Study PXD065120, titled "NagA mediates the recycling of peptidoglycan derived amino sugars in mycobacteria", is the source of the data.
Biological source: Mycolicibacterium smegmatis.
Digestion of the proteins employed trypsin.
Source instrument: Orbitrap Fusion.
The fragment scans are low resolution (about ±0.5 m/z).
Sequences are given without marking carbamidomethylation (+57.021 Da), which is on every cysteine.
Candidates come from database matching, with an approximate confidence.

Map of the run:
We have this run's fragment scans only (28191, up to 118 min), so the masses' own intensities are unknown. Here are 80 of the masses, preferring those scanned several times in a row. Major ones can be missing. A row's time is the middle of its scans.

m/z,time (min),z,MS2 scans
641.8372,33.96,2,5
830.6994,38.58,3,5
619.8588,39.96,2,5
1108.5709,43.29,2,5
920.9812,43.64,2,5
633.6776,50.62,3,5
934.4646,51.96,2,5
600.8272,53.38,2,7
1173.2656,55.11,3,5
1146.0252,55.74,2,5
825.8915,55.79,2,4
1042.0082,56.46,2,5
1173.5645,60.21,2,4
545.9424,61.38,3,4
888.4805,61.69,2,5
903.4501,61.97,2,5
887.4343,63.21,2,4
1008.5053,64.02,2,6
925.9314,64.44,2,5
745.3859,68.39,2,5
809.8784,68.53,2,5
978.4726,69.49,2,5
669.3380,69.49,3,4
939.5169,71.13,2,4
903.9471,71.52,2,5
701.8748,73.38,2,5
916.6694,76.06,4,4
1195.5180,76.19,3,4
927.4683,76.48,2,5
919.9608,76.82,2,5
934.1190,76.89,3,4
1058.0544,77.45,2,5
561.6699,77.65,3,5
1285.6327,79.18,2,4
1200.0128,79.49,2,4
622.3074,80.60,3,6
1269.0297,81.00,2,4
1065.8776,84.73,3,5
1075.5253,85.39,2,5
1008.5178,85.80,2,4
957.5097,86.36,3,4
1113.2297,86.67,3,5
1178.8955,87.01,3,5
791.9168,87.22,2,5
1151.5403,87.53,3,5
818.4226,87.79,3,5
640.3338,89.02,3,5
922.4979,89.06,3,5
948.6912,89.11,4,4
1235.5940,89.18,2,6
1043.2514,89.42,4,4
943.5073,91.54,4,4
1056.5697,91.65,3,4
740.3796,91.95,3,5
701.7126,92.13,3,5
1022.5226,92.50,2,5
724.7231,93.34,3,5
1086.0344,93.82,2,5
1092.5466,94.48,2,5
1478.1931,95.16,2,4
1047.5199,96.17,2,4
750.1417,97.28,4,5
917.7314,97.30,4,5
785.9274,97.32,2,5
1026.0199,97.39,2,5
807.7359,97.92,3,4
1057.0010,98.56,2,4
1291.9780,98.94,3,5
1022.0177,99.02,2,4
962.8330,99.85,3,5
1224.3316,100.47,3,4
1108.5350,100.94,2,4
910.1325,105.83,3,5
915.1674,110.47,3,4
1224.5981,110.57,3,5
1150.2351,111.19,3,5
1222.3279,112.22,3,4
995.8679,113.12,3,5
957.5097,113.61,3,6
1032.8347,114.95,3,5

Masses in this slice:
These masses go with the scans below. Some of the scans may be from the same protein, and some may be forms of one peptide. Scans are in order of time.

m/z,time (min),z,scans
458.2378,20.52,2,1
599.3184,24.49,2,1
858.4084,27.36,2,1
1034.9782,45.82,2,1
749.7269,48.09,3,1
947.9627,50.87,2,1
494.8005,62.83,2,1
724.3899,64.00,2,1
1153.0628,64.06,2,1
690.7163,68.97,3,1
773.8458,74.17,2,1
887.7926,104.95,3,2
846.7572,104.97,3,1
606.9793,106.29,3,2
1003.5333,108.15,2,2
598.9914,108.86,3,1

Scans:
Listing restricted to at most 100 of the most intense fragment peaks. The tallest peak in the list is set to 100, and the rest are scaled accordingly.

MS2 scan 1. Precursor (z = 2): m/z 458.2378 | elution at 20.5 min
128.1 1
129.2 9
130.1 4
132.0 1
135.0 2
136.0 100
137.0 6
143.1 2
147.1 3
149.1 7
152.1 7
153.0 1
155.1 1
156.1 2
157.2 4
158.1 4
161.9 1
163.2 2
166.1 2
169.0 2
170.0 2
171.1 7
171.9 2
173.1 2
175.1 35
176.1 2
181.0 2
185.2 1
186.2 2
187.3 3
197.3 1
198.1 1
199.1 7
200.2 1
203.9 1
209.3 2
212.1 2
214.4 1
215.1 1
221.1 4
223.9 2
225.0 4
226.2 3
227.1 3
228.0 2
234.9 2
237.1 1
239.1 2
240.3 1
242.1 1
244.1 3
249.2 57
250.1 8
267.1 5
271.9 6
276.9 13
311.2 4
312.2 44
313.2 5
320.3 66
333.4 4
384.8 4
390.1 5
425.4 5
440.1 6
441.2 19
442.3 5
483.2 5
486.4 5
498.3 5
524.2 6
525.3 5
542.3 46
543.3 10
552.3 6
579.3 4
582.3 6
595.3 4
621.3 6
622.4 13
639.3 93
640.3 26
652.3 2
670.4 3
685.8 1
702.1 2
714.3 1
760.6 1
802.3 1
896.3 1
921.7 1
Marked peaks: imm. Y at 136.0, y5 at 639.3, y5++ at 320.3, a2 at 249.2, y4 at 542.3, y2 at 312.2, y1 at 175.1, y5 isotope at 640.3, y3 at 441.2, y5-NH3 at 622.4, y4 isotope at 543.3, y4-H2O at 524.2, y5-H2O at 621.3, y3 isotope at 442.3, y1-NH3 at 158.1, y1-H2O at 157.2
ID: LYPTEHR
Estimated confidence: 99%
Close rivals: none
Source protein: UDP-N-acetylglucosamine 1-carboxyvinyltransferase (murA, I7FIQ1)

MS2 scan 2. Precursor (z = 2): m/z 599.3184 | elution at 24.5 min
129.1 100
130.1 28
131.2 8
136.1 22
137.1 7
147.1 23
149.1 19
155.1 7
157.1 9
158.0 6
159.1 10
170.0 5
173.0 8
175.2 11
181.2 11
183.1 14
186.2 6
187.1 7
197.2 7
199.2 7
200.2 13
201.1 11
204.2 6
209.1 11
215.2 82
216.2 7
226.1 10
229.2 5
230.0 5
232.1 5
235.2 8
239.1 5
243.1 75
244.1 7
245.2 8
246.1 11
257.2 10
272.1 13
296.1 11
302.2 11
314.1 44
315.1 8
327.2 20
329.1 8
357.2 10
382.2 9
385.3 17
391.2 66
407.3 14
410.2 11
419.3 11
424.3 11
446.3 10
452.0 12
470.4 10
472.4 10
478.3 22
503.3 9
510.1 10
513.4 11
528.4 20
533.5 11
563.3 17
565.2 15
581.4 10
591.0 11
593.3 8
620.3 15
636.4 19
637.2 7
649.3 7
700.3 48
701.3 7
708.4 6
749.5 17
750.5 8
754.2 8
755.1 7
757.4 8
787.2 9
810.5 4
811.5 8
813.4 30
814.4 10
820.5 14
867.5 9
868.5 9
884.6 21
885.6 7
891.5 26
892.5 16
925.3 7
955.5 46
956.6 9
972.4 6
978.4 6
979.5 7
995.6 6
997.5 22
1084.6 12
Marked peaks: y1-H2O at 129.1, a2 at 215.2, b2 at 243.1, y3 at 391.2, y6 at 700.3, y9 at 955.5, b3 at 314.1, y7 at 813.4, y1 at 147.1, y9++ at 478.3, y8 at 884.6, b4 at 385.3, y7++ at 407.3, y10 at 1084.6, b3-H2O at 296.1, a4 at 357.2, y7 isotope at 814.4, y8-NH3 at 867.5, y9 isotope at 956.6, y6 isotope at 701.3, y8 isotope at 885.6
ID: LEAALTAHPM[+15.9949]K
Estimated confidence: 99%
Close rivals: none
Source protein: Oxalyl-CoA decarboxylase (MSMEG_0157, A0QNT5)

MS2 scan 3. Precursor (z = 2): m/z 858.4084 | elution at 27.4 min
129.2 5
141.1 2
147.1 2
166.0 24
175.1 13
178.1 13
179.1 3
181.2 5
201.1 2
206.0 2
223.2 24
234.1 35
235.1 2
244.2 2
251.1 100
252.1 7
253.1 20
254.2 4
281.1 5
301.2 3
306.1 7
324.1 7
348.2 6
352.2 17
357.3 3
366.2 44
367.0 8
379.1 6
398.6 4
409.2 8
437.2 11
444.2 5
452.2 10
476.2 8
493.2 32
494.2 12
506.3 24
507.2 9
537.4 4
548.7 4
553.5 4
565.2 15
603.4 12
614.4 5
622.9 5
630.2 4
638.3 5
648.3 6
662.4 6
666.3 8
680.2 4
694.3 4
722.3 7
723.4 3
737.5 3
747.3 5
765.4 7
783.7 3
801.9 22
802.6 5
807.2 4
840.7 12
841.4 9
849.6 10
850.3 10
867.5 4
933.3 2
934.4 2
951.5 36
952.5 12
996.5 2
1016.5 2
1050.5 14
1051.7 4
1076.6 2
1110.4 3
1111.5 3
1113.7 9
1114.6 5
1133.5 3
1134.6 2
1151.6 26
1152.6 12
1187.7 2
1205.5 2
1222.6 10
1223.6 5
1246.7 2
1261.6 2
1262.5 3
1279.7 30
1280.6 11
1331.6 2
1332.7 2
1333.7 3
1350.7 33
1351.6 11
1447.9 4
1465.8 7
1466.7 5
Marked peaks: b2 at 251.1, b3 at 366.2, y8 at 951.5, y13 at 1350.7, y4 at 493.2, y12 at 1279.7, y10 at 1151.6, a2 at 223.2, y15++ at 801.9, b6 at 565.2, y9 at 1050.5, y1 at 175.1, b5 at 494.2, y8 isotope at 952.5, y10 isotope at 1152.6, b4 at 437.2, y12 isotope at 1280.6, y13 isotope at 1351.6, y11 at 1222.6, precursor-H2O++ at 849.6, y7 at 850.3, b7 at 666.3, a4 at 409.2, b5-H2O or y4-NH3 at 476.2, b3 isotope at 367.0, y14 at 1465.8, y6 at 722.3, b8 at 765.4, y3 at 379.1, b3-H2O at 348.2, b7-H2O at 648.3, a7 at 638.3, y14 isotope at 1466.7, a6 at 537.4, y9 isotope at 1051.7, y6 isotope at 723.4, y13-NH3 at 1333.7, y12-NH3 at 1262.5, y10-H2O at 1133.5, y13-H2O at 1332.7, y10-H2O isotope at 1134.6, y12-H2O at 1261.6
ID: LHDAGATVTQNDNGFR
Estimated confidence: 99%
Close rivals: none
Source protein: UDP-N-acetylglucosamine 1-carboxyvinyltransferase (murA, I7FIQ1)

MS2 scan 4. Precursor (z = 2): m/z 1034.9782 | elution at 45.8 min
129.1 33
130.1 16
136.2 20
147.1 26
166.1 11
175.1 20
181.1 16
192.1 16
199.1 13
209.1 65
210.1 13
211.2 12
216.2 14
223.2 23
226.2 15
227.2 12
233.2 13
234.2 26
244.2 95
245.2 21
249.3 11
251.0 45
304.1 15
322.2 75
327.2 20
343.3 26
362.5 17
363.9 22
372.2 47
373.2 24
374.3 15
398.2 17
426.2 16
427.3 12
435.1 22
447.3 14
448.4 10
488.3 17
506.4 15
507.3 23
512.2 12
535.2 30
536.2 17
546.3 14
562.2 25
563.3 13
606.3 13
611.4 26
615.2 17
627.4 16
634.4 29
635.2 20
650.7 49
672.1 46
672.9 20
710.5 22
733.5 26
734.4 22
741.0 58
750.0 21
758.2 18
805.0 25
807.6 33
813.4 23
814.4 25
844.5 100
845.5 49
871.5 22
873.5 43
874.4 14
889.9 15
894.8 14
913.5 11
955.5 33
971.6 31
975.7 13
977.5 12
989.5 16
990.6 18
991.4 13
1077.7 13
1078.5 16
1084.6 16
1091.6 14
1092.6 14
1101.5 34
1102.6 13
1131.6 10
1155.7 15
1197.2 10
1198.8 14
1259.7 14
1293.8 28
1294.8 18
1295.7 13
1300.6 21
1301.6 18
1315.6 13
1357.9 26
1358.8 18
Marked peaks: y8 at 844.5, b3 at 322.2, y8 isotope at 845.5, b2 at 251.0, y10 at 1101.5, y1-H2O at 129.1, y9-NH3 at 955.5, y2 at 234.2, y1 at 147.1, y5 at 562.2, a2 at 223.2, b4 at 435.1, imm. Y at 136.2, b5-H2O at 488.3, b5 at 506.4, b3-H2O at 304.1, y2-H2O at 216.2, y4 at 447.3, y12 at 1315.6, y10 isotope at 1102.6
ID: SYALATM[+15.9949]DVEQPGQDNVSK
Estimated confidence: 99%
Close rivals: none
Source protein: Acyl-CoA dehydrogenase IpdE1 (ipdE1, A0R4Z9)

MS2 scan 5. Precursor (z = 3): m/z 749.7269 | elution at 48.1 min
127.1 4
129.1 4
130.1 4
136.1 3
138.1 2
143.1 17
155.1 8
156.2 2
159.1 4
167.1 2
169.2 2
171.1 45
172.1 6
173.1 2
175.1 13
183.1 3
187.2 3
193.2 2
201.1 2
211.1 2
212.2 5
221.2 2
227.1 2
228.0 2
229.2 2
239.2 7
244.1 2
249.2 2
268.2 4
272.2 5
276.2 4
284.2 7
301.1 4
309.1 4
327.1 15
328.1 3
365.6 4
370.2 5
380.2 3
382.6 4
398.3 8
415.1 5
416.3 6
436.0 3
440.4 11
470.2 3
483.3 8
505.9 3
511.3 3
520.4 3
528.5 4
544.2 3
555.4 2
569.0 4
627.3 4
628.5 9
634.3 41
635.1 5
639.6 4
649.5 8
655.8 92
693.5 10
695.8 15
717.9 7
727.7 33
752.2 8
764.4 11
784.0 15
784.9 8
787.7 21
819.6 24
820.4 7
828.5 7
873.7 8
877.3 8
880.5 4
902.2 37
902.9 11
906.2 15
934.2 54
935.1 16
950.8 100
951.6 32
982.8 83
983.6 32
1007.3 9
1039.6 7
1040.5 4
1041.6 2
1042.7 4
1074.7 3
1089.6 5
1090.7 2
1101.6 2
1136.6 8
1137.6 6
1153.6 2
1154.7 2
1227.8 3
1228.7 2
Marked peaks: y11++ at 655.8, y19++ at 982.8, y18++ at 934.2, b2 at 171.1, y13++ at 727.7, y15++ at 819.6, a2 at 143.1, y3-H2O at 327.1, b16++ or y14++ at 784.0, y1 at 175.1, y19-H2O+++ at 649.5, y4-H2O at 398.3, y10-NH3 at 1136.6, y7 at 828.5, b3 at 284.2, y4 at 416.3, y10-NH3 isotope at 1137.6, y21++ at 1074.7, y5 at 544.2
ID: VALPGGDAIGSRPLDM[+15.9949]HQAGLR
Estimated confidence: 99%
Close rivals: none
Source protein: UDP-N-acetylglucosamine 1-carboxyvinyltransferase (murA, I7FIQ1)

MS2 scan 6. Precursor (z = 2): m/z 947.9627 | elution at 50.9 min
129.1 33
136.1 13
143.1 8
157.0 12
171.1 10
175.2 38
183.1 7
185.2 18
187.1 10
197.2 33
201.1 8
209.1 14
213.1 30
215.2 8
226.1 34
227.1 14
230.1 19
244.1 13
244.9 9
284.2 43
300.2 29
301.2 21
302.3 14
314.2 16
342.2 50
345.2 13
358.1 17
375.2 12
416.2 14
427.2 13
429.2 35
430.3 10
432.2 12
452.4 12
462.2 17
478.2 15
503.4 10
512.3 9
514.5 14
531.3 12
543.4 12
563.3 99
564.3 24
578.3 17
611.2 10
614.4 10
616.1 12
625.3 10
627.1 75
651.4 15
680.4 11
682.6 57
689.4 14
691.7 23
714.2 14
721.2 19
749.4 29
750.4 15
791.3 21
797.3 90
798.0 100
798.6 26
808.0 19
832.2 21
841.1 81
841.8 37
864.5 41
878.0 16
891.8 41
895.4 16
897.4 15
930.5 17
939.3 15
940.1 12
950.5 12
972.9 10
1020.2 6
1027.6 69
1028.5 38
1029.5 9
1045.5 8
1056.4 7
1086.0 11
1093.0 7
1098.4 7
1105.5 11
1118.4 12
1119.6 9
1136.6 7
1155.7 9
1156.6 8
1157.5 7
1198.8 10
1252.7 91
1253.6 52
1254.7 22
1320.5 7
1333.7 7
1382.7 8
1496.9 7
Marked peaks: y5 at 563.3, y11 at 1252.7, y14++ at 797.3, y15++ at 841.1, y11++ at 627.1, y9 at 1027.6, y11 isotope at 1253.6, b3-H2O at 284.2, y8 at 864.5, y16++ at 891.8, y1 at 175.2, y9 isotope at 1028.5, b2-H2O at 197.2, y7 at 749.4, y5 isotope at 564.3, y10++ at 578.3, y7 isotope at 750.4, b3 at 302.3, y9++ at 514.5, y4 at 416.2, y3 at 345.2, imm. Y at 136.1, b6-H2O at 625.3, a2 at 187.1, y10 at 1155.7, b2 at 215.2, y10 isotope at 1156.6, y13 at 1496.9
ID: ITSPDEPKYDADFAAVR
Estimated confidence: 99%
Close rivals: none
Source protein: UDP-N-acetylglucosamine 1-carboxyvinyltransferase (murA, I7FIQ1)

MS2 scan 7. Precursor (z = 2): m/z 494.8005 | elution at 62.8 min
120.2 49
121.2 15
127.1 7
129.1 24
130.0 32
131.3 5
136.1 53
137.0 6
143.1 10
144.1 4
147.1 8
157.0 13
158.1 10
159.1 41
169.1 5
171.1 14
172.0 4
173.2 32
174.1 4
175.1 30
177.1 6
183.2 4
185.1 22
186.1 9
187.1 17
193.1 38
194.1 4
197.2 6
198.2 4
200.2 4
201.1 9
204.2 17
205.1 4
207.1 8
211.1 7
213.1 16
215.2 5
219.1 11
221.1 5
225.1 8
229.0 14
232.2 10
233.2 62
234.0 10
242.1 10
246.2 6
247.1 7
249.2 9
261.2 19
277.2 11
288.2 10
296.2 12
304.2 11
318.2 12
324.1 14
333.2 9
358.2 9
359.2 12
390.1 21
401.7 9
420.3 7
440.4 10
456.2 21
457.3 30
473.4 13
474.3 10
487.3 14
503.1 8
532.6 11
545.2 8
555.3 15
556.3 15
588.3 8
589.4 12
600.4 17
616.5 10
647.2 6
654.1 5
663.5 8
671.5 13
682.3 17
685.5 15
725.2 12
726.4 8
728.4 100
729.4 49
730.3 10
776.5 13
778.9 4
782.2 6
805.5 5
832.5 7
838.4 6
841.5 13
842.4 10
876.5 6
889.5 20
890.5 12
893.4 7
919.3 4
Marked peaks: y7 at 728.4, a2 at 233.2, y7 isotope at 729.4, y1 at 175.1, b2 at 261.2, y5 at 600.4, y4 at 487.3, y1-H2O at 157.0, y8 at 841.5, y6 at 671.5, b3 at 318.2, y3 at 359.2, y2 at 288.2
ID: FLGALQAIR
Estimated confidence: 99%
Close rivals: none
Source protein: Oxalyl-CoA decarboxylase (MSMEG_0157, A0QNT5)

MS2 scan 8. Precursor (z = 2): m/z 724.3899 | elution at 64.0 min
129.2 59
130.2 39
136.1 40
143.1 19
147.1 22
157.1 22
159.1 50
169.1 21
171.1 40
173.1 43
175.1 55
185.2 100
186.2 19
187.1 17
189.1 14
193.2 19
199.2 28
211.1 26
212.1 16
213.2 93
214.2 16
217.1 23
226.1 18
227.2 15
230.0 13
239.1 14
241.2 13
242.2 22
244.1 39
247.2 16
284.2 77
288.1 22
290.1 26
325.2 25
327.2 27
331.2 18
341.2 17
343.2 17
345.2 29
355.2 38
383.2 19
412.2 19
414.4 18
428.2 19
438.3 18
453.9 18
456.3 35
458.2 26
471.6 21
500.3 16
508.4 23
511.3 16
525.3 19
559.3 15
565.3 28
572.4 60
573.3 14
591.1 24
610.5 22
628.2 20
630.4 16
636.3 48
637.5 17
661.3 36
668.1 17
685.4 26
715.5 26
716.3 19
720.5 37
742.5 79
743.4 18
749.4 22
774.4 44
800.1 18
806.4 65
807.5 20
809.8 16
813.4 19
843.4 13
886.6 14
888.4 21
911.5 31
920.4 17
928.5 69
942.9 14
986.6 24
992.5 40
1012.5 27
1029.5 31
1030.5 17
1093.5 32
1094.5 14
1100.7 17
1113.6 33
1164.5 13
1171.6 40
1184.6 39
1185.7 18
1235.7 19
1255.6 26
Marked peaks: a2 at 185.2, b2 at 213.2, b3 at 284.2, y8 at 806.4, y1 at 175.1, imm. W at 159.1, y6 at 636.3, y9 at 992.5, b4 at 355.2, b5 at 456.3, y10 at 1093.5, y5 at 565.3, a4 at 327.2, precursor-H2O++ at 715.5, b13-H2O at 1255.6, y1-H2O at 157.1, y7 at 749.4, y8 isotope at 807.5, y12 at 1235.7, b5-H2O at 438.3, y6 isotope at 637.5, y13++ at 668.1, y10 isotope at 1094.5, y11 at 1164.5
ID: IVAATWGIAAAM[+15.9949]TR
Estimated confidence: 99%
Close rivals: none
Source protein: UDP-N-acetylglucosamine 1-carboxyvinyltransferase (murA, I7FIQ1)

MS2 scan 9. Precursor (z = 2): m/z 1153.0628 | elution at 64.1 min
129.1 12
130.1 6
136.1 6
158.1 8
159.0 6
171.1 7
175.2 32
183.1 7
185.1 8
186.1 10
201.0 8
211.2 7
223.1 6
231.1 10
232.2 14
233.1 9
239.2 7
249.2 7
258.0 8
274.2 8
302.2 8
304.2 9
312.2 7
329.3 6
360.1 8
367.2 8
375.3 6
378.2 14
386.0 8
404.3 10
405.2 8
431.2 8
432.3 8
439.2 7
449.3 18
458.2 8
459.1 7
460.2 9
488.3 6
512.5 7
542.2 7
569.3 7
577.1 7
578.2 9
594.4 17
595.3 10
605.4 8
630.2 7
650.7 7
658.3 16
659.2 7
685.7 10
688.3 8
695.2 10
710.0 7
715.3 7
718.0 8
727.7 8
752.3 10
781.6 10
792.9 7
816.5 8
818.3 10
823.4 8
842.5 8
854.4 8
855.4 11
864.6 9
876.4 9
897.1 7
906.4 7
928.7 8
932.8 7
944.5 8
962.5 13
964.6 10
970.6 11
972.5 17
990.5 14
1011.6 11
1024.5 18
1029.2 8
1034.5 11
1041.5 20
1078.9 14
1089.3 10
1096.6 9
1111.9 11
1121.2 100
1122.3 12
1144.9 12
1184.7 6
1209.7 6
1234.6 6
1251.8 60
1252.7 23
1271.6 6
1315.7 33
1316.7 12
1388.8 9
Marked peaks: y12 at 1315.7, y1 at 175.2, b4 at 449.3, b9-H2O at 972.5, y12++ at 658.3, b3 at 378.2, b9 at 990.5, y2 at 232.2, a9 at 962.5, y12 isotope at 1316.7, y16++ at 855.4, y9 at 1034.5, y18++ at 964.6, b2-H2O at 231.1, b7 at 752.3, b5-H2O at 578.2, b3-H2O at 360.1, y19++ at 1029.2, b4-H2O at 431.2, y1-NH3 at 158.1, y8 at 906.4, b2 at 249.2, b12 at 1271.6
ID: FTEAFGVTHPIAQGGM[+15.9949]QWVGR
Estimated confidence: 99%
Close rivals: none
Source protein: 2-nitropropane dioxygenase NPD (MSMEI_5048, I7G701)

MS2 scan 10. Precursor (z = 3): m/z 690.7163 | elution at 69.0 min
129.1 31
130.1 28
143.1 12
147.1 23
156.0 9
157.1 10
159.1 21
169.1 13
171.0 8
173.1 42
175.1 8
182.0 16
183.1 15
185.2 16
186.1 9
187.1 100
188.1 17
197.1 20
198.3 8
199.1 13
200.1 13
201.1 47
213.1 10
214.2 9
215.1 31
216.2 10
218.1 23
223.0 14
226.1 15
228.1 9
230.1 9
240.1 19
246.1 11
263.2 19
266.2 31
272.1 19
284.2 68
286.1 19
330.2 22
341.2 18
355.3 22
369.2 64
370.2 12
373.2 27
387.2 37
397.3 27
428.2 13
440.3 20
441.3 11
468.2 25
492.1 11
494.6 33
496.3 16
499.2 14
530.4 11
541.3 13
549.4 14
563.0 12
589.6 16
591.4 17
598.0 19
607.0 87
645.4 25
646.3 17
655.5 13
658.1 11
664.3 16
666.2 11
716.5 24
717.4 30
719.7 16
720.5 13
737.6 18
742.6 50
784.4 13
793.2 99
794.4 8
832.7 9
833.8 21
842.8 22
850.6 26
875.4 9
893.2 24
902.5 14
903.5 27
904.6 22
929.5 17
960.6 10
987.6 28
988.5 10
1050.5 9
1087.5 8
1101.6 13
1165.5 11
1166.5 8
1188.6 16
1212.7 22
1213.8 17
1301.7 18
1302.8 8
Marked peaks: y14++ at 793.2, y10++ at 607.0, y2 at 284.2, b4-H2O or y6++ at 369.2, y13++ at 742.6, b2 at 173.1, b4 at 387.2, y8++ at 494.6, y2-H2O at 266.2, y1-H2O at 129.1, y8 at 987.6, y3 at 397.3, y7 at 850.6, b5-H2O at 468.2, y16++ at 893.2, y1 at 147.1, y10 at 1212.7, b3 at 286.1, y6 at 737.6, y10 isotope at 1213.8, y5-H2O at 591.4, y11++ at 664.3, y4 at 496.3, y3++ at 199.1, y8 isotope at 988.5
ID: GDITVTGVDPQHLQLVLHK
Estimated confidence: 99%
Close rivals: none
Source protein: UDP-N-acetylglucosamine 1-carboxyvinyltransferase (murA, I7FIQ1)

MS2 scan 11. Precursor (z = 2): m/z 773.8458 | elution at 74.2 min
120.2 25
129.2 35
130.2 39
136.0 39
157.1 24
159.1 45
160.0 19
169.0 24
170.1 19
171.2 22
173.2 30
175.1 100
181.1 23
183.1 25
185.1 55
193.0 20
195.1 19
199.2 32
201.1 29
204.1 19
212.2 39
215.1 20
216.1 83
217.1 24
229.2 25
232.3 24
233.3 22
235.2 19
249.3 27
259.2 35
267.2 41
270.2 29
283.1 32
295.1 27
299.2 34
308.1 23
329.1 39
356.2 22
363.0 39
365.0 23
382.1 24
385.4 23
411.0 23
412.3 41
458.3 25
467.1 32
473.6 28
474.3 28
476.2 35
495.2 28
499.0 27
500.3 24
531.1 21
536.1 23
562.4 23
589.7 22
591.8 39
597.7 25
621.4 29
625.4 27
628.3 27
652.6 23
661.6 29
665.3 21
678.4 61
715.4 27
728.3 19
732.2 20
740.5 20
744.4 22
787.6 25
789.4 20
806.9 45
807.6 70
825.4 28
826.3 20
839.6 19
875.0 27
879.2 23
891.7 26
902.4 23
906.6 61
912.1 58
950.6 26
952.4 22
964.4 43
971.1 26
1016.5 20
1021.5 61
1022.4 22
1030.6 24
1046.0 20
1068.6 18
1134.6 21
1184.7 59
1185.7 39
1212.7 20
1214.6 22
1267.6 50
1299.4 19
Marked peaks: y1 at 175.1, b2 at 216.1, y7 at 807.6, y6 at 678.4, y9 at 1021.5, y8 at 906.6, y10 at 1184.7, imm. Y at 136.0, b3 at 363.0, y10 isotope at 1185.7, b2-NH3 at 199.2, y5 at 621.4, y4 at 474.3, imm. F at 120.2, y1-H2O at 157.1, y9 isotope at 1022.4, y7-H2O at 789.4
ID: SQM[+15.9949]YDVEGFLADR
Estimated confidence: 99%
Close rivals: none
Source protein: Methyltransferase type 11 (MSMEI_4029, I7G4F7)

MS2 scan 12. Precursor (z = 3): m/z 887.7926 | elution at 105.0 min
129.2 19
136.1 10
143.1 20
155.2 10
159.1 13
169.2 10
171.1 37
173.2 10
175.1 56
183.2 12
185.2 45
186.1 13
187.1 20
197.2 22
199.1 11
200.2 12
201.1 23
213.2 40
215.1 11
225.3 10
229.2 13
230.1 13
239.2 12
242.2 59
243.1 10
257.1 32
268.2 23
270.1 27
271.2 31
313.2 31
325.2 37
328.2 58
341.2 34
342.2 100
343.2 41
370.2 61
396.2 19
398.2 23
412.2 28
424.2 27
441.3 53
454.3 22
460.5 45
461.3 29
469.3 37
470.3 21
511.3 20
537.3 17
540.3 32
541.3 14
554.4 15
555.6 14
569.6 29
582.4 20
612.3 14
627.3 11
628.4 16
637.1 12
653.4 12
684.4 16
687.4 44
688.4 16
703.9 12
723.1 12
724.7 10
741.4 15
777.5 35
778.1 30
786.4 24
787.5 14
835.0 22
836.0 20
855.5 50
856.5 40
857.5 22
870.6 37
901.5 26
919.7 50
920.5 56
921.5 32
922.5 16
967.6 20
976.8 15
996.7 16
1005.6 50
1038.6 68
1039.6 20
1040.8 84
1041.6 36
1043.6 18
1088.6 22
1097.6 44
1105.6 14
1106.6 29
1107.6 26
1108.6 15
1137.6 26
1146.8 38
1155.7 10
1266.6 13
Marked peaks: y19++ at 1040.8, y8 at 1038.6, b5 at 370.2, y1 at 175.1, y5 at 687.4, y21++ at 1146.8, y15++ at 870.6, b6 at 469.3, y13++ at 777.5, b4 at 257.1, y4 at 540.3, y9 at 1137.6, y7 at 901.5, y6 at 786.4, y14++ at 835.0, y8 isotope at 1039.6, b7 at 582.4, b2 at 129.2, y5 isotope at 688.4, y11++ at 684.4, y17++ at 976.8, a7 at 554.4, y4 isotope at 541.3, y6 isotope at 787.5, a4 at 229.2, y10 at 1266.6, b3 at 200.2, b8 at 653.4, b4-H2O at 239.2
ID: AGAGLVLAGLVADGETEVHDVFHIDR
Estimated confidence: 99%
Close rivals: none
Source protein: UDP-N-acetylglucosamine 1-carboxyvinyltransferase (murA, I7FIQ1)

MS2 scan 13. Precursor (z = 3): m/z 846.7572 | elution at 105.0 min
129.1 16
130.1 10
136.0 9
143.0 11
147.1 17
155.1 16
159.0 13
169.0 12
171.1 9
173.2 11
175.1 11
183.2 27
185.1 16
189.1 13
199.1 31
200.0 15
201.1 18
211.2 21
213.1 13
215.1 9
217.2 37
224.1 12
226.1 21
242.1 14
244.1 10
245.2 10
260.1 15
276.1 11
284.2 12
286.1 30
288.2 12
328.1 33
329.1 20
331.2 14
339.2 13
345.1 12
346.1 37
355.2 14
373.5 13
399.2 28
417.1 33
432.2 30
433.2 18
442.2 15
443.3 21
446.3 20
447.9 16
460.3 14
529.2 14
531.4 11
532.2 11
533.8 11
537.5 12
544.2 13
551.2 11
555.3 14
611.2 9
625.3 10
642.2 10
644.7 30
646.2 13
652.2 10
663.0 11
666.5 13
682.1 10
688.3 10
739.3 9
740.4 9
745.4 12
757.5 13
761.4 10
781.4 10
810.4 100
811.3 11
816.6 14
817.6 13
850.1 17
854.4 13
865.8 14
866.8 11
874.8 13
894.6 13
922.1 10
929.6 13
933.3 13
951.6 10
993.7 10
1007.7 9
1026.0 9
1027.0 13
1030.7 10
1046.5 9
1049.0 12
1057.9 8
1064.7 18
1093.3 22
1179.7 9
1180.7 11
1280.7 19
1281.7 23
Marked peaks: y16++ at 810.4, b3 at 346.1, b2 at 217.2, b3-H2O at 328.1, b4 at 417.1, b2-H2O at 199.1, b4-H2O at 399.2, y4 at 446.3, y12 at 1280.7, y10 at 1064.7, y1 at 147.1, y1-H2O at 129.1, y2 at 260.1, a5 at 460.3, y3 at 331.2, y8 at 894.6, y17++ at 874.8, y7 at 757.5, y15++ at 761.4, y9 at 1007.7, y20++ at 1026.0, y11 at 1179.7
ID: DTEAASTDEPGALTDGIHLVVDALK
Estimated confidence: 99%
Close rivals: none
Source protein: Oxalyl-CoA decarboxylase (MSMEG_0157, A0QNT5)

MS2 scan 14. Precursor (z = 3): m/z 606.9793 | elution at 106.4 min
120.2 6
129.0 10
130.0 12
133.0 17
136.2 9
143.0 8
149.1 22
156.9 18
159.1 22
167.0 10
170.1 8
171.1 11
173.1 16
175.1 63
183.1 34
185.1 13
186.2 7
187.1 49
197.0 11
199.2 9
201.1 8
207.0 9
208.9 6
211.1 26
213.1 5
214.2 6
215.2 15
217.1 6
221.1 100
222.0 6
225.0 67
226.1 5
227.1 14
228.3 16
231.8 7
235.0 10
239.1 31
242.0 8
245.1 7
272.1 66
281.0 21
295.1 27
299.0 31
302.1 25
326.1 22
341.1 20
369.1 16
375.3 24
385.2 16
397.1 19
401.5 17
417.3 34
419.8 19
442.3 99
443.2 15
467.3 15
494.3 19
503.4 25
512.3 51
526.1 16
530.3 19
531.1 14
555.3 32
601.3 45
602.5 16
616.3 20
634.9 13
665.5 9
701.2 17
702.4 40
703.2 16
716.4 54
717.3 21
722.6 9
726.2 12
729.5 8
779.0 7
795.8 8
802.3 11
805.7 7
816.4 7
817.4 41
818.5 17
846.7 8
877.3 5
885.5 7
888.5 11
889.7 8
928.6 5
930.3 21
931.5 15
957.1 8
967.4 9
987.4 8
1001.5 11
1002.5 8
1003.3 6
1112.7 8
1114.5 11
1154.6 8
Marked peaks: y1 at 175.1, y6 at 716.4, y5 at 601.3, y3 at 417.3, b4 at 375.3, y6 isotope at 717.3, b7-H2O at 616.3, y4 at 530.3, y5 isotope at 602.5, b3 at 228.3, y9 at 1001.5, b2 at 129.0, y9 isotope at 1002.5, imm. F at 120.2
ID: AGVFSGDALADVDALLER
Estimated confidence: 99%
Close rivals: none
Source protein: Carbamoyl phosphate synthase small chain (carA, I7G8A7)

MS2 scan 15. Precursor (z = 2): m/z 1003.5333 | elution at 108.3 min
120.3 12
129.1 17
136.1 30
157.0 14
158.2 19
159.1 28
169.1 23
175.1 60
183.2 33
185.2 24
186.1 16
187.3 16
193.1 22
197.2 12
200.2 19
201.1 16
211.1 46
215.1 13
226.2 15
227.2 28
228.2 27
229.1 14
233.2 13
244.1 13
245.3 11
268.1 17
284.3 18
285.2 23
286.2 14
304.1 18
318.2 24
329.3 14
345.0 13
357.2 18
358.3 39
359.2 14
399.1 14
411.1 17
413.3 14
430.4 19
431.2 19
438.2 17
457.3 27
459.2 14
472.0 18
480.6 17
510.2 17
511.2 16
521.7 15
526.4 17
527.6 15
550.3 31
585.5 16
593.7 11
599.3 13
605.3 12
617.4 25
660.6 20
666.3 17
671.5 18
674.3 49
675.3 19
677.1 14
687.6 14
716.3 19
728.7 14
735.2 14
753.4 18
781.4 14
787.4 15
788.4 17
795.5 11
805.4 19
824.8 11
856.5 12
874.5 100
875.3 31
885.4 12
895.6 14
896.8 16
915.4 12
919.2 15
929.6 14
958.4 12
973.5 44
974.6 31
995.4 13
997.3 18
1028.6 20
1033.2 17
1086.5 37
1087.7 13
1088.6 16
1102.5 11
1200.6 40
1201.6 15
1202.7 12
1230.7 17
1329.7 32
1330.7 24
Marked peaks: y8 at 874.5, y1 at 175.1, y6 at 674.3, y9 at 973.5, y11 at 1200.6, y10 at 1086.5, y12 at 1329.7, y9 isotope at 974.6, y8 isotope at 875.3, a5 at 550.3, imm. Y at 136.1, y5 at 617.4, b3 at 318.2, y12 isotope at 1330.7, a2 at 193.1, b4 at 431.2, y6 isotope at 675.3, y2 at 304.1, b7-H2O or y14++ at 788.4, y7 at 787.4, b4-H2O at 413.3, y10 isotope at 1087.7
ID: GYPLFVENLVSLGAEIER
Estimated confidence: 99%
Close rivals: none
Source protein: UDP-N-acetylglucosamine 1-carboxyvinyltransferase (murA, I7FIQ1)

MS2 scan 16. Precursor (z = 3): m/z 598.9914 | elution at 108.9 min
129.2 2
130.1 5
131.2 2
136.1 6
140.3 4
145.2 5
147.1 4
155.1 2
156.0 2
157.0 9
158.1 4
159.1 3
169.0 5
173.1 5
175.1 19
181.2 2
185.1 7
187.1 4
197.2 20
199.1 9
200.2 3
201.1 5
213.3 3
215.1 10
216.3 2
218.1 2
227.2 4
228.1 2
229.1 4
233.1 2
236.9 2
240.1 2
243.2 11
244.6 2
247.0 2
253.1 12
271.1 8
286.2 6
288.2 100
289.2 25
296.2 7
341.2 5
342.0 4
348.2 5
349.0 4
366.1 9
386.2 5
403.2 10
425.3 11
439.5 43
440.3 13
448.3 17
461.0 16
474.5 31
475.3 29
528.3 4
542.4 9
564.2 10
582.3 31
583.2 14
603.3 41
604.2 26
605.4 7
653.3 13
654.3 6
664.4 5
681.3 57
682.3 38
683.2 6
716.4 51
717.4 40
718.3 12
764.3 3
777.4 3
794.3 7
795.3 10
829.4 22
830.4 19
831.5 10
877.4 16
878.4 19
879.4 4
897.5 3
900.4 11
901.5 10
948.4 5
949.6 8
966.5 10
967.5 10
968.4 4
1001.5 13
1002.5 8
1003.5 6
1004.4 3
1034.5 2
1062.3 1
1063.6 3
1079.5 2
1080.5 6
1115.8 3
Marked peaks: y2 at 288.2, b6 at 681.3, y6 at 716.4, b8-H2O++ at 439.5, y5 at 603.3, b5 at 582.3, y7 at 829.4, y1 at 175.1, b8++ at 448.3, b5 isotope at 583.2, y9 at 1001.5, a6 at 653.3, b2 at 253.1, y8 at 900.4, b9 at 966.5, b5-H2O at 564.2, y3 at 403.2, y1-H2O at 157.0, b3 at 366.1, y9 isotope at 1002.5, y2-NH3 at 271.1, b7 at 794.3, b6++ at 341.2, y3-NH3 at 386.2, b3-H2O at 348.2, b10 at 1079.5
ID: HDLSEVLTALLEADLR
Estimated confidence: 99%
Close rivals: none
Source protein: Methyltransferase type 11 (MSMEI_4029, I7G4F7)

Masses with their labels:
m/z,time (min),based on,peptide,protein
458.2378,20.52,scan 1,LYPTEHR,murA
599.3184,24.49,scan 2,LEAALTAHPM[+15.9949]K,Oxalyl-CoA decarboxylase (A0QNT5)
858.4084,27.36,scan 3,LHDAGATVTQNDNGFR,murA
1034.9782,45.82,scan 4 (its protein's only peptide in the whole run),SYALATM[+15.9949]DVEQPGQDNVSK,ipdE1 (rests on one peptide)
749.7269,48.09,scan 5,VALPGGDAIGSRPLDM[+15.9949]HQAGLR,murA
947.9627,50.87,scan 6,ITSPDEPKYDADFAAVR,murA
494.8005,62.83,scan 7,FLGALQAIR,Oxalyl-CoA decarboxylase (A0QNT5)
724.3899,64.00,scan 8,IVAATWGIAAAM[+15.9949]TR,murA
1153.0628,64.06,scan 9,FTEAFGVTHPIAQGGM[+15.9949]QWVGR,2-nitropropane dioxygenase NPD (I7G701)
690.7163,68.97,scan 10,GDITVTGVDPQHLQLVLHK,murA
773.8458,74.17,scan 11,SQM[+15.9949]YDVEGFLADR,Methyltransferase type 11 (I7G4F7)
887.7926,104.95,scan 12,AGAGLVLAGLVADGETEVHDVFHIDR,murA
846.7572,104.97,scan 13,DTEAASTDEPGALTDGIHLVVDALK,Oxalyl-CoA decarboxylase (A0QNT5)
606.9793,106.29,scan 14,AGVFSGDALADVDALLER,carA
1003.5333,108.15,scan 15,GYPLFVENLVSLGAEIER,murA
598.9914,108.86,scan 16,HDLSEVLTALLEADLR,Methyltransferase type 11 (I7G4F7)

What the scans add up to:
- Scans 1, 3, 5, 6, 8, 10, 12 and 15: 8 peptides of UDP-N-acetylglucosamine 1-carboxyvinyltransferase (murA, I7FIQ1). These scans cover residues 74-90, 111-132, 222-228, 234-282 and 372-415 of its 418 residues.
- Scans 2, 7 and 13: 3 peptides of Oxalyl-CoA decarboxylase (MSMEG_0157, A0QNT5). These scans cover residues 8-32 and 377-396 of its 577 residues.
- Scans 11 and 16: 2 peptides of Methyltransferase type 11 (MSMEI_4029, I7G4F7). These scans cover residues 39-51 and 232-247 of its 293 residues.